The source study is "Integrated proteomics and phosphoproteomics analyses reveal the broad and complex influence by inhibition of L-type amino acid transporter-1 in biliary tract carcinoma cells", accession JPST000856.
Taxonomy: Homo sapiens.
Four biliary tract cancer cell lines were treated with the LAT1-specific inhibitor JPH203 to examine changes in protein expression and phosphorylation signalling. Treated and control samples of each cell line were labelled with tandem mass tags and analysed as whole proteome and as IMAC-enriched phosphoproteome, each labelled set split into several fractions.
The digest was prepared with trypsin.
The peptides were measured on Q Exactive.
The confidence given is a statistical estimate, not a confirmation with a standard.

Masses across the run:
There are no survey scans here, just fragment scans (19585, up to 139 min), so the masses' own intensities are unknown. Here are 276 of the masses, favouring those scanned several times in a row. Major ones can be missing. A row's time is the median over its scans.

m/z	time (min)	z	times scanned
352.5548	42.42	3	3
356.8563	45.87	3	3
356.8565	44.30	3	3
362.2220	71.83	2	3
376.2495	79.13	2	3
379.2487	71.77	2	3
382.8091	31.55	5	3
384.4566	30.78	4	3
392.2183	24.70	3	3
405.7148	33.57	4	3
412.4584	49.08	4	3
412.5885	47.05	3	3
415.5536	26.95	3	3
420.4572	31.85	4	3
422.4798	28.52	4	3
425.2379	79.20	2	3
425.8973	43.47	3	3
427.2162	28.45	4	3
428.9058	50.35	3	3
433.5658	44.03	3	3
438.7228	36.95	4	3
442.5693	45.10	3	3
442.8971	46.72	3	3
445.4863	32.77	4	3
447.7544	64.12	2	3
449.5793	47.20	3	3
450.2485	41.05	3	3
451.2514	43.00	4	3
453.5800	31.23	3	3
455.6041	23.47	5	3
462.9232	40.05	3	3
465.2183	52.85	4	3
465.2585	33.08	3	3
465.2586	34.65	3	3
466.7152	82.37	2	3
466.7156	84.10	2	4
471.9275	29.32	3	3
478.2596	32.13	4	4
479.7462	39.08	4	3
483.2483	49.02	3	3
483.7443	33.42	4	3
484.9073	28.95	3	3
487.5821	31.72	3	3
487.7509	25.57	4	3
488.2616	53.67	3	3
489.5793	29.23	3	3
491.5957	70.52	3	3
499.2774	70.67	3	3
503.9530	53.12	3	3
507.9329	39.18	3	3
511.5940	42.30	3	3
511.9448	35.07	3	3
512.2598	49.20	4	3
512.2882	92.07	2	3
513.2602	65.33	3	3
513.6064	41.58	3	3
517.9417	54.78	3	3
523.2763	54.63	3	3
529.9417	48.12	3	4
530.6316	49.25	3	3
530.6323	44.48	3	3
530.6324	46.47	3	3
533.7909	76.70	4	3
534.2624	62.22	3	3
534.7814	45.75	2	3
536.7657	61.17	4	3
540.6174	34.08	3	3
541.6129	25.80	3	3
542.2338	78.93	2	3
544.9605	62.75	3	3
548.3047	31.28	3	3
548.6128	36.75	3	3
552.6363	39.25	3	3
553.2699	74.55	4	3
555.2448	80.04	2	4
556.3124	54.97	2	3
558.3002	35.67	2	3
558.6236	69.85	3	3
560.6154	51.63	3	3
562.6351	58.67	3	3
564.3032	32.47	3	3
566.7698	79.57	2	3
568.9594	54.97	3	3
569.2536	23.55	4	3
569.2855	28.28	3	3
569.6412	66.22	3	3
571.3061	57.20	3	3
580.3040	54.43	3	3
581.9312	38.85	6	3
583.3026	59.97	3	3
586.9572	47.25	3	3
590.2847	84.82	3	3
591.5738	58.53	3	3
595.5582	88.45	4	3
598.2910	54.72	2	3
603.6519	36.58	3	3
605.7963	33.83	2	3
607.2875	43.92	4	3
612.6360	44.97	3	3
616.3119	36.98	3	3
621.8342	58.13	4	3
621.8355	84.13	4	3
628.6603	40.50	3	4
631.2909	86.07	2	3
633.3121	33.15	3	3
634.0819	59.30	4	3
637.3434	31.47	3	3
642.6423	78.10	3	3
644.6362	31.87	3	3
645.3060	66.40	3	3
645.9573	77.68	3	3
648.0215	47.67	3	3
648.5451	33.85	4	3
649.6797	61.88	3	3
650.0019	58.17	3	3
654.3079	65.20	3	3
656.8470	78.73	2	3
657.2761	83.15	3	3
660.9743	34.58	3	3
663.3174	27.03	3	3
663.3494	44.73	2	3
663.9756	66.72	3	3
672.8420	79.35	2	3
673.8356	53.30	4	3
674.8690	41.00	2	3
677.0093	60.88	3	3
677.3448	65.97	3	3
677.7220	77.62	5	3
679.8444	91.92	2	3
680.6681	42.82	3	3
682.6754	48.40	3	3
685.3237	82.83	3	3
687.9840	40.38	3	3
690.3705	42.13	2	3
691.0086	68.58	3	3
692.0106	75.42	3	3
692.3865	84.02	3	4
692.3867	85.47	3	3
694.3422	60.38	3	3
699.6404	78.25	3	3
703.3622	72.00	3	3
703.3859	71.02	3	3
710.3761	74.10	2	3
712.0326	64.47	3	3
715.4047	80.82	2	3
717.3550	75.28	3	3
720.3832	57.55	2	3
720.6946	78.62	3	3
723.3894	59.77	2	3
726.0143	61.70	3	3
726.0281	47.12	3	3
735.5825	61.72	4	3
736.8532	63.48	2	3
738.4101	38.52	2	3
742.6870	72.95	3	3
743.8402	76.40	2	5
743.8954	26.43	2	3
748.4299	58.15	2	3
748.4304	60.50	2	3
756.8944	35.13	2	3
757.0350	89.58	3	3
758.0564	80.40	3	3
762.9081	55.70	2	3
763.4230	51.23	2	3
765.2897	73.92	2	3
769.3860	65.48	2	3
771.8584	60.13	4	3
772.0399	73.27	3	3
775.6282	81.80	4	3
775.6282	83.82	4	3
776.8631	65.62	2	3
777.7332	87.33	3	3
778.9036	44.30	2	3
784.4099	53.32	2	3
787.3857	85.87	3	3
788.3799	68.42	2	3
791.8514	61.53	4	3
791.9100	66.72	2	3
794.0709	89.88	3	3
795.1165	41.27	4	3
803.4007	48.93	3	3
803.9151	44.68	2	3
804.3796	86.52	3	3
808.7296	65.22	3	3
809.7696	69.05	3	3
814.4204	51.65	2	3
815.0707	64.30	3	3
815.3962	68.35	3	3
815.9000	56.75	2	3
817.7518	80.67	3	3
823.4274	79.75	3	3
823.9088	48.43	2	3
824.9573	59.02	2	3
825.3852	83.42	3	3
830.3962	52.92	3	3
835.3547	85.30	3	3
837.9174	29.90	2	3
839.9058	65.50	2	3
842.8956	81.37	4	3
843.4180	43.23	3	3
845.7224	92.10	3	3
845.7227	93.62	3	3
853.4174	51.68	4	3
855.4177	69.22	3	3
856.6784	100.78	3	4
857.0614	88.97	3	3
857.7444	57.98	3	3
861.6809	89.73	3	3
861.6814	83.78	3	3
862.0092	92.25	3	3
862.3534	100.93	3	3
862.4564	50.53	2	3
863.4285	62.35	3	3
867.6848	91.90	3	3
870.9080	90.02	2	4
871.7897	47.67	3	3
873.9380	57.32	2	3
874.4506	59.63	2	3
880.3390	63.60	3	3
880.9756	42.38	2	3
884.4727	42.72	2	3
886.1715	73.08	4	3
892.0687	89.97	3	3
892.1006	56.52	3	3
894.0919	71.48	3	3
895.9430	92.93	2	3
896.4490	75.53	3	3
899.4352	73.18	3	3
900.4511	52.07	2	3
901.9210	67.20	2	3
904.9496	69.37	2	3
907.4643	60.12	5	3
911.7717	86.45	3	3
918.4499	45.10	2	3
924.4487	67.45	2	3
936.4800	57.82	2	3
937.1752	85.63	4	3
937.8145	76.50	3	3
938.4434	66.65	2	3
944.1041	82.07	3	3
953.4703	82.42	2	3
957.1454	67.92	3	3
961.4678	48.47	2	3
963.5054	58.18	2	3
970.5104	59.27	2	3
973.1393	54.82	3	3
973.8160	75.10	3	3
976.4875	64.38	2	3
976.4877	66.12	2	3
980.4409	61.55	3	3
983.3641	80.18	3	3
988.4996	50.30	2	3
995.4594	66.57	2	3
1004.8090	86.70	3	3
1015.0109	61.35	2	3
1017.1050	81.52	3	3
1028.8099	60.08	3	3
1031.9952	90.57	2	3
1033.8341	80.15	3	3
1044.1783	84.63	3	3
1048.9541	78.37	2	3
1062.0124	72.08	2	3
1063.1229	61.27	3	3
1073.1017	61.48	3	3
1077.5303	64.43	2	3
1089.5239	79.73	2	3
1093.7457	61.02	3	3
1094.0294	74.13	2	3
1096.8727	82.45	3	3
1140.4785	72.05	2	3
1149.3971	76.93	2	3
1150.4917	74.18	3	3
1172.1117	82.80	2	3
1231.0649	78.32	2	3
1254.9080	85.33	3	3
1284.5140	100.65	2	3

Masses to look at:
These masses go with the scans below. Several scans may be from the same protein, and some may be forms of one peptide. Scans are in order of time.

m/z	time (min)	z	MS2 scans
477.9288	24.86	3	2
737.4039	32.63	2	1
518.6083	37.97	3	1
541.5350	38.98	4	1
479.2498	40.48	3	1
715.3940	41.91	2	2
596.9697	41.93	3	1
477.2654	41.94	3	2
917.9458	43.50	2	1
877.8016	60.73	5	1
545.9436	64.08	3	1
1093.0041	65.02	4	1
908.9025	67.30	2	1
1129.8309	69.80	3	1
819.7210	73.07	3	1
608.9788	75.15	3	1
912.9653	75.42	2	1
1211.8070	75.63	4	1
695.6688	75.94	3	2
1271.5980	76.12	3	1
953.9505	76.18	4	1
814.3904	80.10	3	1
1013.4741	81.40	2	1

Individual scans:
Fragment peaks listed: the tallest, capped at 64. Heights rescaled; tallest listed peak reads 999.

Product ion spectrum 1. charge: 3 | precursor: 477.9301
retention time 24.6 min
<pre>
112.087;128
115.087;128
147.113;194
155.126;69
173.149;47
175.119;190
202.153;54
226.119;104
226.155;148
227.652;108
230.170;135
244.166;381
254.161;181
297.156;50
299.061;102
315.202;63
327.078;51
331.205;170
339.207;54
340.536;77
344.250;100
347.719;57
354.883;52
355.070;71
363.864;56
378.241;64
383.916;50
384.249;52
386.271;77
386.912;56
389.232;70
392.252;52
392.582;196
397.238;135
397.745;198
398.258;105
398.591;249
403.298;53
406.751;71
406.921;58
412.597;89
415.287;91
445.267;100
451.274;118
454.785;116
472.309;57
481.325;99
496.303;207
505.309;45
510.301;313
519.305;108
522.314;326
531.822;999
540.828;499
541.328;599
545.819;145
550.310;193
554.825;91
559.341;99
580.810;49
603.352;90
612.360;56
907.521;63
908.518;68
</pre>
Fragment matches: none
Call: no reliable match

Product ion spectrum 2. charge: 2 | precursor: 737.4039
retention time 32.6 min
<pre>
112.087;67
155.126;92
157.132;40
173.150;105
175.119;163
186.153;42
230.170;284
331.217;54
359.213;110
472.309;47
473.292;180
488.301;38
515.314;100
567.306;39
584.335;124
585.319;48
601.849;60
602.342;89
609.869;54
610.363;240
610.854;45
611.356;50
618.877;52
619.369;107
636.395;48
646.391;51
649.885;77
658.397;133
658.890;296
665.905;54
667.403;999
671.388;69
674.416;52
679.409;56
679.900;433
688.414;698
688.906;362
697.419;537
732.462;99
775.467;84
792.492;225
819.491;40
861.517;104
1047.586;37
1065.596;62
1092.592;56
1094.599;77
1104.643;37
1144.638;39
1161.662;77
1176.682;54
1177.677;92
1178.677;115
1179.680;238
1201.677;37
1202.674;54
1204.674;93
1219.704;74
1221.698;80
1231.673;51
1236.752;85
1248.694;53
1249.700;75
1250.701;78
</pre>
Fragment matches:
y1+ 175.12
y4+ 792.49
b1+ 359.21
b2+ 515.31
y4-NH3+ 775.47
y5-H3PO4+ 861.52
b3-H3PO4+ 584.34
a1+ 331.22
precursor-H3PO4++ 688.41
Imm-R-NH3 112.09
cleaved tag 230.17
Call: (tmt)-ERS(ph)PYK(tmt)R
Probability correct: 0.95

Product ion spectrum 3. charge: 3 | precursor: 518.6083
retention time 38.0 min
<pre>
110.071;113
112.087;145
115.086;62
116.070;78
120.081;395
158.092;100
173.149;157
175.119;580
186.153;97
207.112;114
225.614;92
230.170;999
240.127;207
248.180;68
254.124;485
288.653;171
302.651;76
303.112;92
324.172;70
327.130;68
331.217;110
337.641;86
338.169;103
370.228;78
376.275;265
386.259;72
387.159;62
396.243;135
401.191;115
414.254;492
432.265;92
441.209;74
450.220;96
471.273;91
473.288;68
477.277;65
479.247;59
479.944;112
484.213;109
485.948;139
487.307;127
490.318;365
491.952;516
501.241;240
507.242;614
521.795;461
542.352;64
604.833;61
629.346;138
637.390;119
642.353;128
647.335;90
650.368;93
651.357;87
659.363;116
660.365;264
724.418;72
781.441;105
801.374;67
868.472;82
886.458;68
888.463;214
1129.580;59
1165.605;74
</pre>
Fragment matches: none
Call: unidentified

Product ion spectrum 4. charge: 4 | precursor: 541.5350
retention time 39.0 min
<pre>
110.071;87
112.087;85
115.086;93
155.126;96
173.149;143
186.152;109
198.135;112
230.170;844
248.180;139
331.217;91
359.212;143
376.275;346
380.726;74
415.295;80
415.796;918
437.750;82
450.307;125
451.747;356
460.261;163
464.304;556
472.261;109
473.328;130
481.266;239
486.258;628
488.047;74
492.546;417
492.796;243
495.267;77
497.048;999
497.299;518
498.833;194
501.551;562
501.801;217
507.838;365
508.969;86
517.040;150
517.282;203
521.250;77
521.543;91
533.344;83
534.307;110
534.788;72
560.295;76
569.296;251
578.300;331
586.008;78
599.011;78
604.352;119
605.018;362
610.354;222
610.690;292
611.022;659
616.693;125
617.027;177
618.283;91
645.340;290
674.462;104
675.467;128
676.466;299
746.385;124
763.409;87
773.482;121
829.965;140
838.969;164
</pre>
Fragment matches:
y1+ 376.28
y3++ 415.80
b1+ 359.21
b2+ 460.26
b3+ 517.28
b4+ 645.34
b5+ 746.39
b6++ 451.75
y4-H3PO4++ 450.31
y5-H3PO4++ 498.83
b7-H3PO4++ 486.26
b8-H3PO4++ 534.79
b9-H3PO4++ 618.28
a1+ 331.22
precursor-H3PO4++++ 517.04
Imm-R-NH3 112.09
cleaved tag 230.17
Call: (tmt)-ETGQTRS(ph)PS(ph)PK(tmt)K(tmt)
Probability correct: 0.99

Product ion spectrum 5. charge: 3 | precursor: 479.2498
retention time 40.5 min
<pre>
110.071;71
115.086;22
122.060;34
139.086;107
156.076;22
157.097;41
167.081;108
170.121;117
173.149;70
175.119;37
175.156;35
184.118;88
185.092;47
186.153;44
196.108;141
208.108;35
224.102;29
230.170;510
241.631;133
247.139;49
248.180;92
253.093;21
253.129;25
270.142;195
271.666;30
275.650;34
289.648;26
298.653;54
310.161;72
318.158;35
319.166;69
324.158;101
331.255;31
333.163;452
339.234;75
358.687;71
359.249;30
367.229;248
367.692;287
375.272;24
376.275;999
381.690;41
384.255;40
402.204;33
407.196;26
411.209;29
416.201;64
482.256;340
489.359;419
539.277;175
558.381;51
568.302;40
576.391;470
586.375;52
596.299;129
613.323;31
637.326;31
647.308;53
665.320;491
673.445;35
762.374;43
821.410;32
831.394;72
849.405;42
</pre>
Fragment matches:
y1+ 376.28
y2+ 489.36
y3+ 576.39
y4+ 673.45
b1+ 367.23
b1++ 184.12
b2+ 482.26
b2++ 241.63
b3+ 539.28
b3++ 270.14
b4+ 596.30
b4++ 298.65
y1-NH3+ 359.25
y3-H2O+ 558.38
b4-H2O++ 289.65
b5-H3PO4+ 665.32
b5-H3PO4++ 333.16
b6-H3PO4+ 762.37
b6-H3PO4++ 381.69
b7-H3PO4+ 849.41
a1+ 339.23
a4+ 568.30
internal PS-CO 157.10
internal PS-H2O 167.08
internal PS 185.09
Imm-H 110.07
cleaved tag 230.17
Call: (tmt)-HDGGS(ph)PSIK(tmt)
Probability correct: 0.99

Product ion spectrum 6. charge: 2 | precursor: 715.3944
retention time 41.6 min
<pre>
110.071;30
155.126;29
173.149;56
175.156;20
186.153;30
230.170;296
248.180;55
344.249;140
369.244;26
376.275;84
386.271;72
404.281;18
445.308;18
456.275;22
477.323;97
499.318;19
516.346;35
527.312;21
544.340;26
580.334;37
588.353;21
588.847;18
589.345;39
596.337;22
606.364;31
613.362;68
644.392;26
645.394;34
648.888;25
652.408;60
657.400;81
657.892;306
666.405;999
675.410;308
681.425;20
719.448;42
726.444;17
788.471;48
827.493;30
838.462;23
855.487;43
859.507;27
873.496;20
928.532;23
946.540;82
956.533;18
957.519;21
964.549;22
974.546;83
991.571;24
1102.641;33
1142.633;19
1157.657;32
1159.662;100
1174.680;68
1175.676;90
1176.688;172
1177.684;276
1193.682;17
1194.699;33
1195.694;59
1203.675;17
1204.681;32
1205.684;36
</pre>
Fragment matches:
y1+ 376.28
y2+ 477.32
y3+ 606.36
y4+ 719.45
b1+ 386.27
b3+ 544.34
y3-H2O+ 588.35
y3-NH3+ 589.35
y5-H3PO4+ 788.47
y6-H3PO4+ 859.51
y7-H3PO4+ 946.54
b2-NH3+ 456.28
b3-NH3+ 527.31
b4-H3PO4+ 613.36
b5-H3PO4+ 726.44
b6-H3PO4+ 855.49
b7-H3PO4+ 956.53
a2+ 445.31
a3+ 516.35
precursor-H3PO4++ 666.41
cleaved tag 230.17
Call: (tmt)-RSAS(ph)LETK(tmt)
Probability correct: 0.99

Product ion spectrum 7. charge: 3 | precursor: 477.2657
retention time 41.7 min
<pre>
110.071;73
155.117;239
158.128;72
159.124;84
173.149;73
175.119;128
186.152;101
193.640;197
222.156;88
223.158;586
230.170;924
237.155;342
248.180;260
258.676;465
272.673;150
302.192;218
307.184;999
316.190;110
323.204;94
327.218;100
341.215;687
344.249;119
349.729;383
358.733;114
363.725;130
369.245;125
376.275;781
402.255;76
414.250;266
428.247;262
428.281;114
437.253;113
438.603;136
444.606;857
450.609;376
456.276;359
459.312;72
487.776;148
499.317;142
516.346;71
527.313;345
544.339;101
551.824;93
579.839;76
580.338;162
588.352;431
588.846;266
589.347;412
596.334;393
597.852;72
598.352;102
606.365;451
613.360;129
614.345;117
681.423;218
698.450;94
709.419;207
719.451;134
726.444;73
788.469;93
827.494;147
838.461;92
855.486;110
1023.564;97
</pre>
Same neutral mass as scan 6, at another charge and at about the same time. Recurring here: scan 6's b3+, y1+, y3+ and y4+.
Fragment matches:
y1+ 376.28
y3+ 606.37
y4+ 719.45
b1++ 193.64
b2++ 237.16
b3+ 544.34
b3++ 272.67
y2-H2O+ 459.31
y3-H2O+ 588.35
y5-H3PO4+ 788.47
b2-NH3+ 456.28
b3-NH3+ 527.31
b4-H3PO4+ 613.36
b4-H3PO4++ 307.18
b5-H3PO4+ 726.44
b5-H3PO4++ 363.73
b6-H3PO4+ 855.49
b6-H3PO4++ 428.25
a3+ 516.35
precursor-H3PO4+++ 444.61
cleaved tag 230.17
Call: (tmt)-RSAS(ph)LETK(tmt)
Probability correct: 0.99

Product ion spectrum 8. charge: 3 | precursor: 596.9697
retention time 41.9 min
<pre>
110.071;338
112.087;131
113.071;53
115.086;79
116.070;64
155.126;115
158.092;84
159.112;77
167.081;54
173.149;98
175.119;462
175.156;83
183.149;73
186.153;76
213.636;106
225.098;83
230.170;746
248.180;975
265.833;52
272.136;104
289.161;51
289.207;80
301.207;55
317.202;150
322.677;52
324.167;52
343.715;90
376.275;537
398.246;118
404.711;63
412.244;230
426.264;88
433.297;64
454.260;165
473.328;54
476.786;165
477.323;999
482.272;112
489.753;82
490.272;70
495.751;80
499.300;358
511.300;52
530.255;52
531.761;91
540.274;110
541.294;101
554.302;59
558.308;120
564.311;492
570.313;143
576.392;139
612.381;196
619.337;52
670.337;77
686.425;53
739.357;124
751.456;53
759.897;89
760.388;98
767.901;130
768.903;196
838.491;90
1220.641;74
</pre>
Fragment matches:
y1+ 175.12
y2+ 289.16
y4+ 499.30
y5+ 612.38
y8++ 476.79
b1+ 317.20
b2+ 454.26
b3+ 541.29
b4+ 670.34
y1-NH3+ 158.09
y2-NH3+ 272.14
y4-NH3+ 482.27
y6-NH3+ 751.46
y7-NH3+ 838.49
y9-H3PO4++ 511.30
y11-H3PO4++ 619.34
b5-H3PO4+ 739.36
b8-H3PO4++ 540.27
a1+ 289.21
a2+ 426.26
precursor-H3PO4+++ 564.31
Imm-H 110.07
Imm-R-NH3 112.09
cleaved tag 230.17
Call: (tmt)-SHSES(ph)PSRLPINR
Probability correct: 0.98

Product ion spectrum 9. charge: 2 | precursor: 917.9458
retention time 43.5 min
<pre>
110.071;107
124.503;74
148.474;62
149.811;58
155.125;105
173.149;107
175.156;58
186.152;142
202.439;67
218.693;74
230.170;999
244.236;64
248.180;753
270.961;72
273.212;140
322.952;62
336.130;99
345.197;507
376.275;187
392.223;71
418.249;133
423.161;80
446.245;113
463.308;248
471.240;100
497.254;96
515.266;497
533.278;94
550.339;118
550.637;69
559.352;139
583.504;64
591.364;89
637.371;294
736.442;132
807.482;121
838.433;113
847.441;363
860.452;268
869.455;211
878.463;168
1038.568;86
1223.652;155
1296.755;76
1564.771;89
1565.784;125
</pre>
Fragment matches:
y1+ 376.28
y2+ 463.31
y3+ 550.34
y4+ 637.37
y5+ 736.44
y6+ 807.48
y9+ 1038.57
b1+ 345.20
b2+ 446.25
b3+ 533.28
b3-H2O+ 515.27
a2+ 418.25
cleaved tag 230.17
Call: (tmt)-DTSPS(ph)SGSAVSSSK(tmt)
Probability correct: 0.65
Other contenders: (tmt)-DTS(ph)PSSGSAVSSSK(tmt) (confidence 0.30)
Localization is not certain.

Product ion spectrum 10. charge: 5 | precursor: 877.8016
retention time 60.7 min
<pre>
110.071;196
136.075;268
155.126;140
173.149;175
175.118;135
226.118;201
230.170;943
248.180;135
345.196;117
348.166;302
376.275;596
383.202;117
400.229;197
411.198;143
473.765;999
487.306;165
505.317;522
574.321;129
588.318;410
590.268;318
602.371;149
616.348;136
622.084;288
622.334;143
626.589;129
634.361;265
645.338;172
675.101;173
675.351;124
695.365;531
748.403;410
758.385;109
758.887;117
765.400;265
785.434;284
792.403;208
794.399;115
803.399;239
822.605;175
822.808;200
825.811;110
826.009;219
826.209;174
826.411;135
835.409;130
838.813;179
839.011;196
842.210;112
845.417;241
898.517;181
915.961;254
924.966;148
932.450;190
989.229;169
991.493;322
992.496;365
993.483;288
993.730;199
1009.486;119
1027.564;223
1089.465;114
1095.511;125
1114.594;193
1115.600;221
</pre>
Fragment matches:
y1+ 376.28
y2+ 505.32
y3+ 634.36
y4+ 748.40
b1+ 345.20
b4++ 473.77
b6++ 588.32
b8++ 695.37
y2-H2O+ 487.31
y3-H2O+ 616.35
y5-H2O+ 845.42
y6-H3PO4+ 932.45
y7-H3PO4+ 1095.51
b10-H3PO4++ 794.40
Imm-Y 136.08
cleaved tag 230.17
Call: (tmt)-DK(tmt)EDTQVDS(ph)EARPM(ox)K(tmt)DETFGEYS(ph)DNEEK(tmt)
Probability correct: 0.50
Other contenders: (tmt)-DK(tmt)EDTQVDSEARPM(ox)K(tmt)DET(ph)FGEYS(ph)DNEEK(tmt) (confidence 0.35)
Localization is not certain.

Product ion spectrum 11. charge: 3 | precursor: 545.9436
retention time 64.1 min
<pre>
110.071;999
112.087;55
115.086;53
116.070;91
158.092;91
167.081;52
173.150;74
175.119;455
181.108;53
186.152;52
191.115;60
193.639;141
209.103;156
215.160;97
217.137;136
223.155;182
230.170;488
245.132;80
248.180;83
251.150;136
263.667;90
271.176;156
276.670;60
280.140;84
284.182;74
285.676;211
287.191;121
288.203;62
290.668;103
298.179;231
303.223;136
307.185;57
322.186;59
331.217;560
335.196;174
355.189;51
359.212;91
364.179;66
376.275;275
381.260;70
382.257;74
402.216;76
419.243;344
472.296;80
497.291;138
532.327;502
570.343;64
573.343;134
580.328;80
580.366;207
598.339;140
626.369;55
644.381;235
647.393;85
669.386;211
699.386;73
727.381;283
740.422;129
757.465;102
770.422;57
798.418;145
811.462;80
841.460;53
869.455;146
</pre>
Fragment matches:
y1+ 175.12
y2+ 288.20
y3+ 419.24
y4+ 532.33
y5+ 669.39
y5++ 335.20
y6+ 740.42
y7+ 811.46
b1+ 331.22
y1-NH3+ 158.09
y2-NH3+ 271.18
y3-NH3+ 402.22
b3-H3PO4+ 497.29
b4-H3PO4+ 598.34
b5-H3PO4+ 727.38
b6-H3PO4+ 798.42
b7-H3PO4+ 869.46
a1+ 303.22
internal AH-CO 181.11
internal AH 209.10
internal IM-CO 217.14
internal HI-CO 223.16
internal IM 245.13
internal HI 251.15
internal AAH 280.14
internal AHI 322.19
Imm-H 110.07
Imm-R-NH3 112.09
cleaved tag 230.17
Call: (tmt)-TPS(ph)TEAAHIMLR
Probability correct: 0.70
Other contenders: (tmt)-TPST(ph)EAAHIMLR (confidence 0.25)
Localization is not certain.

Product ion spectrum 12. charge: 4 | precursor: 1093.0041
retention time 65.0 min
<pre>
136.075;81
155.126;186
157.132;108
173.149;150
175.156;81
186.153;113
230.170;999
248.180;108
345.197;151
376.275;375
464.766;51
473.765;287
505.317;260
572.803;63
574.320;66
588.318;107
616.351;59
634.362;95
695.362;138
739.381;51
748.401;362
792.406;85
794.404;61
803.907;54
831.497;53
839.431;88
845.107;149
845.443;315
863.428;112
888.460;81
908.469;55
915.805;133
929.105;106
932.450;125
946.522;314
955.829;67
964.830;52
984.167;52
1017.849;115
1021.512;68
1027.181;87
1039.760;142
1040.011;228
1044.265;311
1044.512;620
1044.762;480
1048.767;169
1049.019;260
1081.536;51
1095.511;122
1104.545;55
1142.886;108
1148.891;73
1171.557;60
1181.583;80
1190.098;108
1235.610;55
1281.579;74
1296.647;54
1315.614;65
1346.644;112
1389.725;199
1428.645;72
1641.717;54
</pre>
Fragment matches:
y1+ 376.28
y2+ 505.32
y3+ 634.36
y4+ 748.40
y5+ 863.43
b1+ 345.20
b3+ 831.50
b4+ 946.52
b4++ 473.77
b6++ 588.32
b8+ 1389.73
b8++ 695.36
y3-H2O+ 616.35
y6-H3PO4+ 932.45
y7-H3PO4+ 1095.51
y9-H3PO4+ 1281.58
y10-H3PO4+ 1428.65
b10-H3PO4++ 794.40
Imm-Y 136.08
cleaved tag 230.17
Call: (tmt)-DK(tmt)EDTQVDS(ph)EARPMK(tmt)DETFGEYS(ph)DNEEK(tmt)
Probability correct: 0.55
Other contenders: (tmt)-DK(tmt)EDTQVDSEARPMK(tmt)DET(ph)FGEYS(ph)DNEEK(tmt) (confidence 0.40)
Localization is not certain.

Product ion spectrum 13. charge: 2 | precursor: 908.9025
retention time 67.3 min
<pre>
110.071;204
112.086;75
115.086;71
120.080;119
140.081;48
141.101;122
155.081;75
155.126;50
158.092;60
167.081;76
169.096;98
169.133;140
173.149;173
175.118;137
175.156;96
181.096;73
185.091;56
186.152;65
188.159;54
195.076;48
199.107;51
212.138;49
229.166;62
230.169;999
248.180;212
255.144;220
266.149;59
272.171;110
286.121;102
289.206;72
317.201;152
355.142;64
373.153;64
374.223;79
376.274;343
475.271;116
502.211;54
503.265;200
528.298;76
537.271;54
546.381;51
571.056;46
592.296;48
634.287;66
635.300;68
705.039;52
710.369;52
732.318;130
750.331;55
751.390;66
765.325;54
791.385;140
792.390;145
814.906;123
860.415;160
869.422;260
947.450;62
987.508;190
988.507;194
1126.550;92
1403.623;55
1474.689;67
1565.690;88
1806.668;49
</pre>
Fragment matches:
y1+ 175.12
y2+ 272.17
y7+ 791.39
y9+ 987.51
b1+ 317.20
b2+ 374.22
b3+ 503.27
y1-NH3+ 158.09
y2-NH3+ 255.14
b5-H3PO4+ 732.32
a1+ 289.21
a3+ 475.27
internal PMG 286.12
internal PMGS 373.15
Imm-R-NH3 112.09
Imm-F 120.08
cleaved tag 230.17
y9+ M+1 988.51
Call: (tmt)-SGEC(cam)S(ph)PVPMGSFPR
Probability correct: 0.99

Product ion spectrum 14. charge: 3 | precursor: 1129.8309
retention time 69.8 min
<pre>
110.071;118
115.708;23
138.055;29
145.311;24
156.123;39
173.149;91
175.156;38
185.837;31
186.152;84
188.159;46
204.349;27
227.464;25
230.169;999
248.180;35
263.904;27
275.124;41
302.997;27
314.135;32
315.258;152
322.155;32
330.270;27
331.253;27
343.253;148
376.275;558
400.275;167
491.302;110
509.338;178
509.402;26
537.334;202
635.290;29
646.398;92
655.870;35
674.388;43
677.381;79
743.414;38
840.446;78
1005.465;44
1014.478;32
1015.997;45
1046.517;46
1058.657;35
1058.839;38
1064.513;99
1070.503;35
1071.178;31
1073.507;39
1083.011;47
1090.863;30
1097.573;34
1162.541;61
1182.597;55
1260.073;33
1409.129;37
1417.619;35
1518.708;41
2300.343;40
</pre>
Fragment matches:
y1+ 376.28
y2+ 491.30
y3+ 677.38
y4+ 840.45
y7+ 1182.60
b1+ 343.25
b2+ 400.28
b3+ 537.33
b4+ 674.39
b5-H2O+ 743.41
b8-H2O+ 1046.52
a1+ 315.26
a3+ 509.34
a4+ 646.40
internal HH 275.12
Imm-H 110.07
cleaved tag 230.17
Call: (tmt)-IGHHSTSDDS(ph)SAYRS(ph)VDEVNYWDK(tmt) selected as M+1
Probability correct: 0.10
Other contenders: (tmt)-IGHHS(ph)TSDDSSAYRS(ph)VDEVNYWDK(tmt) selected as M+1 (confidence 0.05); (tmt)-IGHHSTSDDS(ph)SAY(ph)RSVDEVNYWDK(tmt) selected as M+1 (confidence 0.05); (tmt)-IGHHSTSDDS(ph)S(ph)AYRSVDEVNYWDK(tmt) selected as M+1 (confidence 0.05)
Localization is not certain.

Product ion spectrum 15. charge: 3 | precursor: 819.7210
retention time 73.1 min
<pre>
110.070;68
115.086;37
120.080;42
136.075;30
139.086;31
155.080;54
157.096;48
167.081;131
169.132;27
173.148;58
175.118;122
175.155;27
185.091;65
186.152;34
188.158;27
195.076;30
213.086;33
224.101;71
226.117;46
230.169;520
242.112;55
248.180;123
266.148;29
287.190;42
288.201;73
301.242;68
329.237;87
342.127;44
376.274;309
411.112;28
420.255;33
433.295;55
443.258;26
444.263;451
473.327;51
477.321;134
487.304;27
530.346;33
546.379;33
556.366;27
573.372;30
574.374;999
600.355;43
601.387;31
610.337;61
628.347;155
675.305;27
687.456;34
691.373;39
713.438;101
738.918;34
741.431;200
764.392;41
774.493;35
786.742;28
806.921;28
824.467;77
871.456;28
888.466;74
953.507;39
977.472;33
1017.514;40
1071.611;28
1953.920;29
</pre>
Fragment matches:
y1+ 376.27
y2+ 477.32
y3+ 574.37
y4+ 687.46
y5+ 774.49
b1+ 329.24
b2+ 444.26
b4+ 628.35
b5+ 741.43
b6+ 888.47
b7+ 1017.51
y3-H2O+ 556.37
b4-H2O+ 610.34
b6-CH4SO+ 824.47
b7-CH4SO+ 953.51
a1+ 301.24
a4+ 600.36
a5+ 713.44
internal GP 155.08
internal PS-CO 157.10
internal PS-H2O 167.08
internal PS 185.09
internal DP 213.09
internal GPS-H2O 224.10
internal GPS 242.11
cleaved tag 230.17
Call: (tmt)-VDPSLM(ox)EDS(ph)DDGPSLPTK(tmt)
Probability correct: 0.90
Other contenders: (tmt)-VDPSLM(ox)EDSDDGPS(ph)LPTK(tmt) (confidence 0.10)
Localization is not certain.

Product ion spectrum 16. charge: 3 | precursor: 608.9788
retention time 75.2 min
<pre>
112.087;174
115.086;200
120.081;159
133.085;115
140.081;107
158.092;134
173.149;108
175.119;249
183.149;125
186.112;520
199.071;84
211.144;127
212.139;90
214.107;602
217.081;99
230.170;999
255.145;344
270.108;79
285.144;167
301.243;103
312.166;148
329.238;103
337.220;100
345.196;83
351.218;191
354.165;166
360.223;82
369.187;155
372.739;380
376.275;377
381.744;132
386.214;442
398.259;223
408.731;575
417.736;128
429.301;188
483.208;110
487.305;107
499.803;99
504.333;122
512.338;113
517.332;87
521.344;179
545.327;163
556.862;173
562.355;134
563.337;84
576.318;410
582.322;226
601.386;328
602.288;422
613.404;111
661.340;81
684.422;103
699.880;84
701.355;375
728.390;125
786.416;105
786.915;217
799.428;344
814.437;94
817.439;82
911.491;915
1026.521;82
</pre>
Fragment matches:
y1+ 175.12
y4+ 386.21
y6+ 602.29
y7+ 701.36
y8+ 814.44
y9+ 911.49
y10+ 1026.52
b1+ 329.24
y1-NH3+ 158.09
y2-NH3+ 255.15
y3-NH3+ 312.17
y4-NH3+ 369.19
b2-H3PO4+ 398.26
b3-H3PO4+ 545.33
b4-H3PO4++ 351.22
b5-H3PO4++ 408.73
b8-H3PO4++ 563.34
b11-H3PO4++ 699.88
b12-H3PO4++ 728.39
a1+ 301.24
precursor-H3PO4+++ 576.32
internal PL-CO 183.15
internal SE-H2O 199.07
internal PL 211.14
internal SE 217.08
Imm-R-NH3 112.09
Imm-F 120.08
cleaved tag 230.17
Call: (tmt)-VS(ph)FRDPLVSEGGPR
Probability correct: 0.99

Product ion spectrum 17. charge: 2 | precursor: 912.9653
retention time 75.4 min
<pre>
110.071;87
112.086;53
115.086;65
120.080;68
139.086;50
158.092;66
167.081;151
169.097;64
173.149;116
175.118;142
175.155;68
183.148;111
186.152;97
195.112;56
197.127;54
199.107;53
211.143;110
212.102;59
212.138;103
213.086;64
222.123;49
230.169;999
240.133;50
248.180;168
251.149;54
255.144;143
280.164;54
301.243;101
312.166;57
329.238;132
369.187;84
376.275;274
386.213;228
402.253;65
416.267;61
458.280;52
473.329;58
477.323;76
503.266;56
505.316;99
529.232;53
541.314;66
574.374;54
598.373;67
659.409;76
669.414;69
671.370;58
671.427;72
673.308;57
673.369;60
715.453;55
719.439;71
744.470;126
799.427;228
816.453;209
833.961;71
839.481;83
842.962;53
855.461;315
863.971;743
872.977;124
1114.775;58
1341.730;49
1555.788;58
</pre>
The same neutral mass as scan 16, at another charge and at about the same time. A modification may sit on another residue here, which would move the fragments between the two sites. The peaks in common include scan 16's b1+, y1+ and y4+.
Fragment matches:
y1+ 175.12
y4+ 386.21
b1+ 329.24
b2+ 416.27
b4+ 719.44
y1-NH3+ 158.09
y2-NH3+ 255.14
y3-NH3+ 312.17
y4-NH3+ 369.19
b5-H2O+ 816.45
b10-H3PO4+ 1341.73
b10-H3PO4++ 671.37
a1+ 301.24
precursor-H3PO4++ 863.97
internal GGP 212.10
Imm-R-NH3 112.09
Imm-F 120.08
cleaved tag 230.17
Call: (tmt)-VSFRDPLVS(ph)EGGPR
Probability correct: 0.50
Other contenders: (tmt)-VS(ph)FRDPLVSEGGPR (confidence 0.35)
Localization is not certain.

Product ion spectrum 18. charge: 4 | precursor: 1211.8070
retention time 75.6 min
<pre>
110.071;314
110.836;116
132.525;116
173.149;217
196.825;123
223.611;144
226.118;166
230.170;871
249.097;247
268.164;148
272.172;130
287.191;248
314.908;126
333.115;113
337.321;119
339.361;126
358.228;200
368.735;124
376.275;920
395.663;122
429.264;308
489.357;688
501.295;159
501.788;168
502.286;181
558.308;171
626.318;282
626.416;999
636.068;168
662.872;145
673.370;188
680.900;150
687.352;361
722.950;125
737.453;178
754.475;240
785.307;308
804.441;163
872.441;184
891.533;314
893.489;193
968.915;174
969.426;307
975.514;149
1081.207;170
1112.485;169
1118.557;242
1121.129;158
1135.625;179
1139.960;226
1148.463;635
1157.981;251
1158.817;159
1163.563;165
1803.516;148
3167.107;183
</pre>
Fragment matches:
y1+ 376.28
y2+ 489.36
y3+ 626.42
y4+ 754.48
y5+ 891.53
y9++ 680.90
b1+ 287.19
b2+ 358.23
b3+ 429.26
b4+ 558.31
b5+ 687.35
y4-NH3+ 737.45
y6-NH3++ 501.79
b19-H3PO4++ 1139.96
internal PQ 226.12
internal PLG 268.16
Imm-H 110.07
cleaved tag 230.17
y6-NH3++ M+1 502.29
Call: (tmt)-GAAEEEQQDS(ph)GS(ph)EPRGDEDDIPLGPQSNVSLLDQHQHLK(tmt)
Probability correct: 0.35
Other contenders: (tmt)-GAAEEEQQDS(ph)GSEPRGDEDDIPLGPQSNVS(ph)LLDQHQHLK(tmt) (confidence 0.20); (tmt)-GAAEEEQQDS(ph)GSEPRGDEDDIPLGPQS(ph)NVSLLDQHQHLK(tmt) (confidence 0.15); (tmt)-GAAEEEQQDSGS(ph)EPRGDEDDIPLGPQSNVS(ph)LLDQHQHLK(tmt) (confidence 0.10)
Localization is not certain.

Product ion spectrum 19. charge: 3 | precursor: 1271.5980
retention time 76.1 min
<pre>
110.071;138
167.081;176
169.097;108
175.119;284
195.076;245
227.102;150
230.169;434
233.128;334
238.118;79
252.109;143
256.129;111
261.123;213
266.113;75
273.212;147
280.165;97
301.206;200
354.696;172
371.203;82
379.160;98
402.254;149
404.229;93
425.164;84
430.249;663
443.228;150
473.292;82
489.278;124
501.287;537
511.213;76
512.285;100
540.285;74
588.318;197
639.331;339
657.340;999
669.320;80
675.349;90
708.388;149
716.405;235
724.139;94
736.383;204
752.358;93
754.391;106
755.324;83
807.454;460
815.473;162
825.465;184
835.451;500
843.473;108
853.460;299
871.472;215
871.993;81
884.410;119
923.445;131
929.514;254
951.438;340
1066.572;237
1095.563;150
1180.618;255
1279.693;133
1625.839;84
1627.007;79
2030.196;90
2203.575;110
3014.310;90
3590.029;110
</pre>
Fragment matches:
y1+ 175.12
y4+ 489.28
y6+ 716.41
y7+ 815.47
y8+ 929.51
y9+ 1066.57
y10+ 1180.62
y11+ 1279.69
y15+ 1625.84
b1+ 301.21
b2+ 430.25
b3+ 501.29
b4+ 588.32
b5+ 755.32
b7+ 951.44
y3-NH3+ 371.20
b5-H3PO4+ 657.34
b6-H3PO4+ 754.39
b7-H3PO4+ 853.46
a1+ 273.21
a2+ 402.25
a3+ 473.29
a7+ 923.45
internal PA 169.10
internal PE 227.10
internal PY-CO 233.13
internal PAS-H2O 238.12
internal NH 252.11
internal PAS 256.13
internal PY 261.12
internal NLTN 443.23
Imm-H 110.07
cleaved tag 230.17
Call: (tmt)-AEASS(ph)PVPYLS(ph)PETNPASSTSAVNHNVNLTNVR
Probability correct: 0.50
Other contenders: (tmt)-AEASS(ph)PVPY(ph)LSPETNPASSTSAVNHNVNLTNVR (confidence 0.15); (tmt)-AEASS(ph)PVPYLSPETNPAS(ph)STSAVNHNVNLTNVR (confidence 0.15); (tmt)-AEASS(ph)PVPYLSPET(ph)NPASSTSAVNHNVNLTNVR (confidence 0.10)
Localization is not certain.

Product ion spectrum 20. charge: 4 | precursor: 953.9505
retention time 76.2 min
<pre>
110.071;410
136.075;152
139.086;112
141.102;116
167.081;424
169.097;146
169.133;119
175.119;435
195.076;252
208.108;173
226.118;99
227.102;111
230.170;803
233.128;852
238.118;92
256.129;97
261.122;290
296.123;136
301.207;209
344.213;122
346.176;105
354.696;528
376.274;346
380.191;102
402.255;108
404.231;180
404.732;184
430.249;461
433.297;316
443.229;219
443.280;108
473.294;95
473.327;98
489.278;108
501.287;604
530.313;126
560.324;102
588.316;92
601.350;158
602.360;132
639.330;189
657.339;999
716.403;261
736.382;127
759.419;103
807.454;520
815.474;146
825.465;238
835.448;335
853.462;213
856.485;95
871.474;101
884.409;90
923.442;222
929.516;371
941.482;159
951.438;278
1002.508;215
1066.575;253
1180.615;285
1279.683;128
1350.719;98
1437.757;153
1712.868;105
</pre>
Fragment matches:
y1+ 175.12
y4+ 489.28
y5+ 602.36
y6+ 716.40
y7+ 815.47
y8+ 929.52
y9+ 1066.58
y10+ 1180.62
y11+ 1279.68
y12+ 1350.72
y13+ 1437.76
y16+ 1712.87
b1+ 301.21
b2+ 430.25
b3+ 501.29
b4+ 588.32
b7+ 951.44
b5-H3PO4+ 657.34
b7-H3PO4+ 853.46
a2+ 402.26
a3+ 473.29
a4+ 560.32
a7+ 923.44
internal PA-CO 141.10
internal PA 169.10
internal PE 227.10
internal PY-CO 233.13
internal PAS-H2O 238.12
internal PAS 256.13
internal PY 261.12
Imm-H 110.07
Imm-Y 136.08
cleaved tag 230.17
Call: (tmt)-AEASS(ph)PVPYLS(ph)PETNPASSTSAVNHNVNLTNVR
Probability correct: 0.65
Other contenders: (tmt)-AEASS(ph)PVPY(ph)LSPETNPASSTSAVNHNVNLTNVR (confidence 0.15); (tmt)-AEASS(ph)PVPYLSPET(ph)NPASSTSAVNHNVNLTNVR (confidence 0.10)
Localization is not certain.

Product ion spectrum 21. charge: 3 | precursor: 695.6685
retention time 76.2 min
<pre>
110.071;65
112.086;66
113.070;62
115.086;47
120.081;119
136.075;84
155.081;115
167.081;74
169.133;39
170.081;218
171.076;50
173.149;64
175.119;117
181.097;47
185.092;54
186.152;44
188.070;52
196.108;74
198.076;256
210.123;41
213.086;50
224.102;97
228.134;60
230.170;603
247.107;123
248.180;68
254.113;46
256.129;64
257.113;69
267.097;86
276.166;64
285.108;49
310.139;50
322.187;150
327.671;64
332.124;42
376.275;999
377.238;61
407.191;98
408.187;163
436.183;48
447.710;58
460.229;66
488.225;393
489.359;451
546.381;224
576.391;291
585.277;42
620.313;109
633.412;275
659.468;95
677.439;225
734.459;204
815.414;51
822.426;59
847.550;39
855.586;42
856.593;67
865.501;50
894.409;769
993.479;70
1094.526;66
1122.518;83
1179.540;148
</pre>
Fragment matches:
y1+ 376.28
y2+ 489.36
y3+ 576.39
y4+ 677.44
y6+ 865.50
b3-H3PO4+ 332.12
b4-H3PO4+ 488.23
b5-H3PO4+ 585.28
b8-H3PO4+ 894.41
b8-H3PO4++ 447.71
b9-H3PO4+ 993.48
b10-H3PO4+ 1122.52
b11-H3PO4+ 1179.54
internal PD-CO 185.09
internal PD 213.09
internal PPD 310.14
internal PPPD 407.19
Imm-R-NH3 112.09
Imm-Y 136.08
cleaved tag 230.17
Call: (ac)-S(ph)YGRPPPDVEGMTSLK(tmt)
Probability correct: 0.99

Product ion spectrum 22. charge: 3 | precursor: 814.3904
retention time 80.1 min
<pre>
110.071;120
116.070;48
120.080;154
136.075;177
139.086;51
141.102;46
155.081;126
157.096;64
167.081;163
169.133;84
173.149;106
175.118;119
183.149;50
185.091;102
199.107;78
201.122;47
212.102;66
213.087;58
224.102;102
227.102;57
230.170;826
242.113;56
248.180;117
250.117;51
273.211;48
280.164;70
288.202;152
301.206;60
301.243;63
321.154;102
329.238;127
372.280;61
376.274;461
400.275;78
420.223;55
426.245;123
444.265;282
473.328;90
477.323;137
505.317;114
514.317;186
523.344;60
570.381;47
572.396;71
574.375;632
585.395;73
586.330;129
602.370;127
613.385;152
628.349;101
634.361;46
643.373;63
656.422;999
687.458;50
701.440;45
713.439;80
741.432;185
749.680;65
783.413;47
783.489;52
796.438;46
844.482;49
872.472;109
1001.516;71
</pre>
Against scan 15, the neutral mass is about 15.99 Da lighter. The peaks in common include scan 15's b1+, b2+, b4+, b5+, y1+, y2+, y3+ and y4+. Moved by the same mass: that scan's b6+ to 872.47, b7+ to 1001.52.
Fragment matches:
y1+ 376.27
y2+ 477.32
y3+ 574.38
y4+ 687.46
b1+ 329.24
b2+ 444.27
b4+ 628.35
b5+ 741.43
b6+ 872.47
b7+ 1001.52
a1+ 301.24
a5+ 713.44
a6+ 844.48
internal GPS-H2O 224.10
internal GPS 242.11
cleaved tag 230.17
Call: (tmt)-VDPSLMEDS(ph)DDGPSLPTK(tmt)
Probability correct: 0.50
Other contenders: (tmt)-VDPSLMEDSDDGPS(ph)LPTK(tmt) (confidence 0.45)
Localization is not certain.

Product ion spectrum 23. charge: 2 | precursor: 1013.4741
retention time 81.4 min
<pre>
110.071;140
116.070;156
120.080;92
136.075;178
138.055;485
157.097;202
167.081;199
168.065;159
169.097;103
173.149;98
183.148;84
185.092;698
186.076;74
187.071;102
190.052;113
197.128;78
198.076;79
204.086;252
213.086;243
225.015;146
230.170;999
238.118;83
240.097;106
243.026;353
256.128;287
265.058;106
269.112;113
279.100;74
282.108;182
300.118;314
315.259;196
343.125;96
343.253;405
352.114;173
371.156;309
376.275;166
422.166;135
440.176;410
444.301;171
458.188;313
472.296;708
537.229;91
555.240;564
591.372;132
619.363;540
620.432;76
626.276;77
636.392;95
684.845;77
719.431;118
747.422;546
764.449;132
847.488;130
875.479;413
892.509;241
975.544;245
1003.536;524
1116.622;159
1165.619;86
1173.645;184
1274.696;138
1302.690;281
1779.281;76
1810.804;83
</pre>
Fragment matches:
y1+ 116.07
b1+ 343.25
b2+ 472.30
b3+ 619.36
b4+ 747.42
b5+ 875.48
b6+ 1003.54
b7+ 1116.62
b8+ 1173.65
b9+ 1302.69
y2-H3PO4+ 185.09
y2-H2O+ 265.06
y3-H3PO4+ 256.13
y4-H3PO4+ 371.16
y5-H3PO4+ 458.19
y6-H3PO4+ 555.24
y7-H3PO4+ 626.28
a1+ 315.26
a2+ 444.30
a3+ 591.37
a4+ 719.43
a5+ 847.49
a6+ 975.54
a9+ 1274.70
internal AP 169.10
internal GE 187.07
internal PSD-H2O 282.11
internal PSD 300.12
Imm-F 120.08
cleaved tag 230.17
Call: (tmt)-LEFQQQLGEAPSDAS(ph)P
Probability correct: 0.98

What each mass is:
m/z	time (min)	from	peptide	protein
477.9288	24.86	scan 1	unassigned	-
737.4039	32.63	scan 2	(tmt)-ERS(ph)PYK(tmt)R	PPHLN1
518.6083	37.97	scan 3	unassigned	-
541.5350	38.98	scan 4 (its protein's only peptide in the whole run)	(tmt)-ETGQTRS(ph)PS(ph)PK(tmt)K(tmt)	CWC25 (rests on one peptide)
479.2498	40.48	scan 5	(tmt)-HDGGS(ph)PSIK(tmt)	MED1
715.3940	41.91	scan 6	(tmt)-RSAS(ph)LETK(tmt)	TJP1
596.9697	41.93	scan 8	(tmt)-SHSES(ph)PSRLPINR	APC
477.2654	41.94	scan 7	(tmt)-RSAS(ph)LETK(tmt)	TJP1
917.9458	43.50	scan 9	(tmt)-DTSPS(ph)SGSAVSSSK(tmt) (site uncertain)	PPHLN1
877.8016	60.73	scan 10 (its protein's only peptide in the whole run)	(tmt)-DK(tmt)EDTQVDS(ph)EARPM(ox)K(tmt)DETFGEYS(ph)DNEEK(tmt) (site uncertain)	L1CAM (or a close relative) (rests on one peptide)
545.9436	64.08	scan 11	(tmt)-TPS(ph)TEAAHIMLR (site uncertain)	TJP1
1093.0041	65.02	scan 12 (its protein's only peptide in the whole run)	(tmt)-DK(tmt)EDTQVDS(ph)EARPMK(tmt)DETFGEYS(ph)DNEEK(tmt) (site uncertain)	L1CAM (or a close relative) (rests on one peptide)
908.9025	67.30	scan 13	(tmt)-SGEC(cam)S(ph)PVPMGSFPR	APC
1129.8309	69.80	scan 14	(tmt)-IGHHSTSDDS(ph)SAYRS(ph)VDEVNYWDK(tmt) selected as M+1 (only a guess)	BCKDHA, if the peptide is right
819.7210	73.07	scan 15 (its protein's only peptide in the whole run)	(tmt)-VDPSLM(ox)EDS(ph)DDGPSLPTK(tmt) (site uncertain)	RER1 (rests on one peptide)
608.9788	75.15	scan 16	(tmt)-VS(ph)FRDPLVSEGGPR	PRICKLE3
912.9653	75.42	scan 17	(tmt)-VSFRDPLVS(ph)EGGPR (site uncertain)	PRICKLE3
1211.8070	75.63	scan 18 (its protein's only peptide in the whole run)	(tmt)-GAAEEEQQDS(ph)GS(ph)EPRGDEDDIPLGPQSNVSLLDQHQHLK(tmt) (only a guess)	DDX41, if the peptide is right (rests on one peptide)
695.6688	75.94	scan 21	(ac)-S(ph)YGRPPPDVEGMTSLK(tmt)	SRSF2
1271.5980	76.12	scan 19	(tmt)-AEASS(ph)PVPYLS(ph)PETNPASSTSAVNHNVNLTNVR (site uncertain)	TJP1
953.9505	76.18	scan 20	(tmt)-AEASS(ph)PVPYLS(ph)PETNPASSTSAVNHNVNLTNVR (site uncertain)	TJP1
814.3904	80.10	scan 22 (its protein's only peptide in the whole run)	(tmt)-VDPSLMEDS(ph)DDGPSLPTK(tmt) (site uncertain)	RER1 (rests on one peptide)
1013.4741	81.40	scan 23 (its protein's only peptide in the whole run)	(tmt)-LEFQQQLGEAPSDAS(ph)P	BBLN (rests on one peptide)

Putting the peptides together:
- Scans 2 and 9: 2 peptides of Periphilin-1 (PPHLN1, Q8NEY8). These scans cover residues 119-125 and 203-216 of its 458 residues.
- Scans 6, 7, 11, 19 and 20: 3 peptides of Tight junction protein 1 (TJP1, Q07157). These scans cover residues 923-955, 976-987 and 1275-1282 of its 1748 residues.
- Scans 8 and 13: 2 peptides of Adenomatous polyposis coli protein (APC, P25054). These scans cover residues 107-120 and 2531-2543 of its 2843 residues.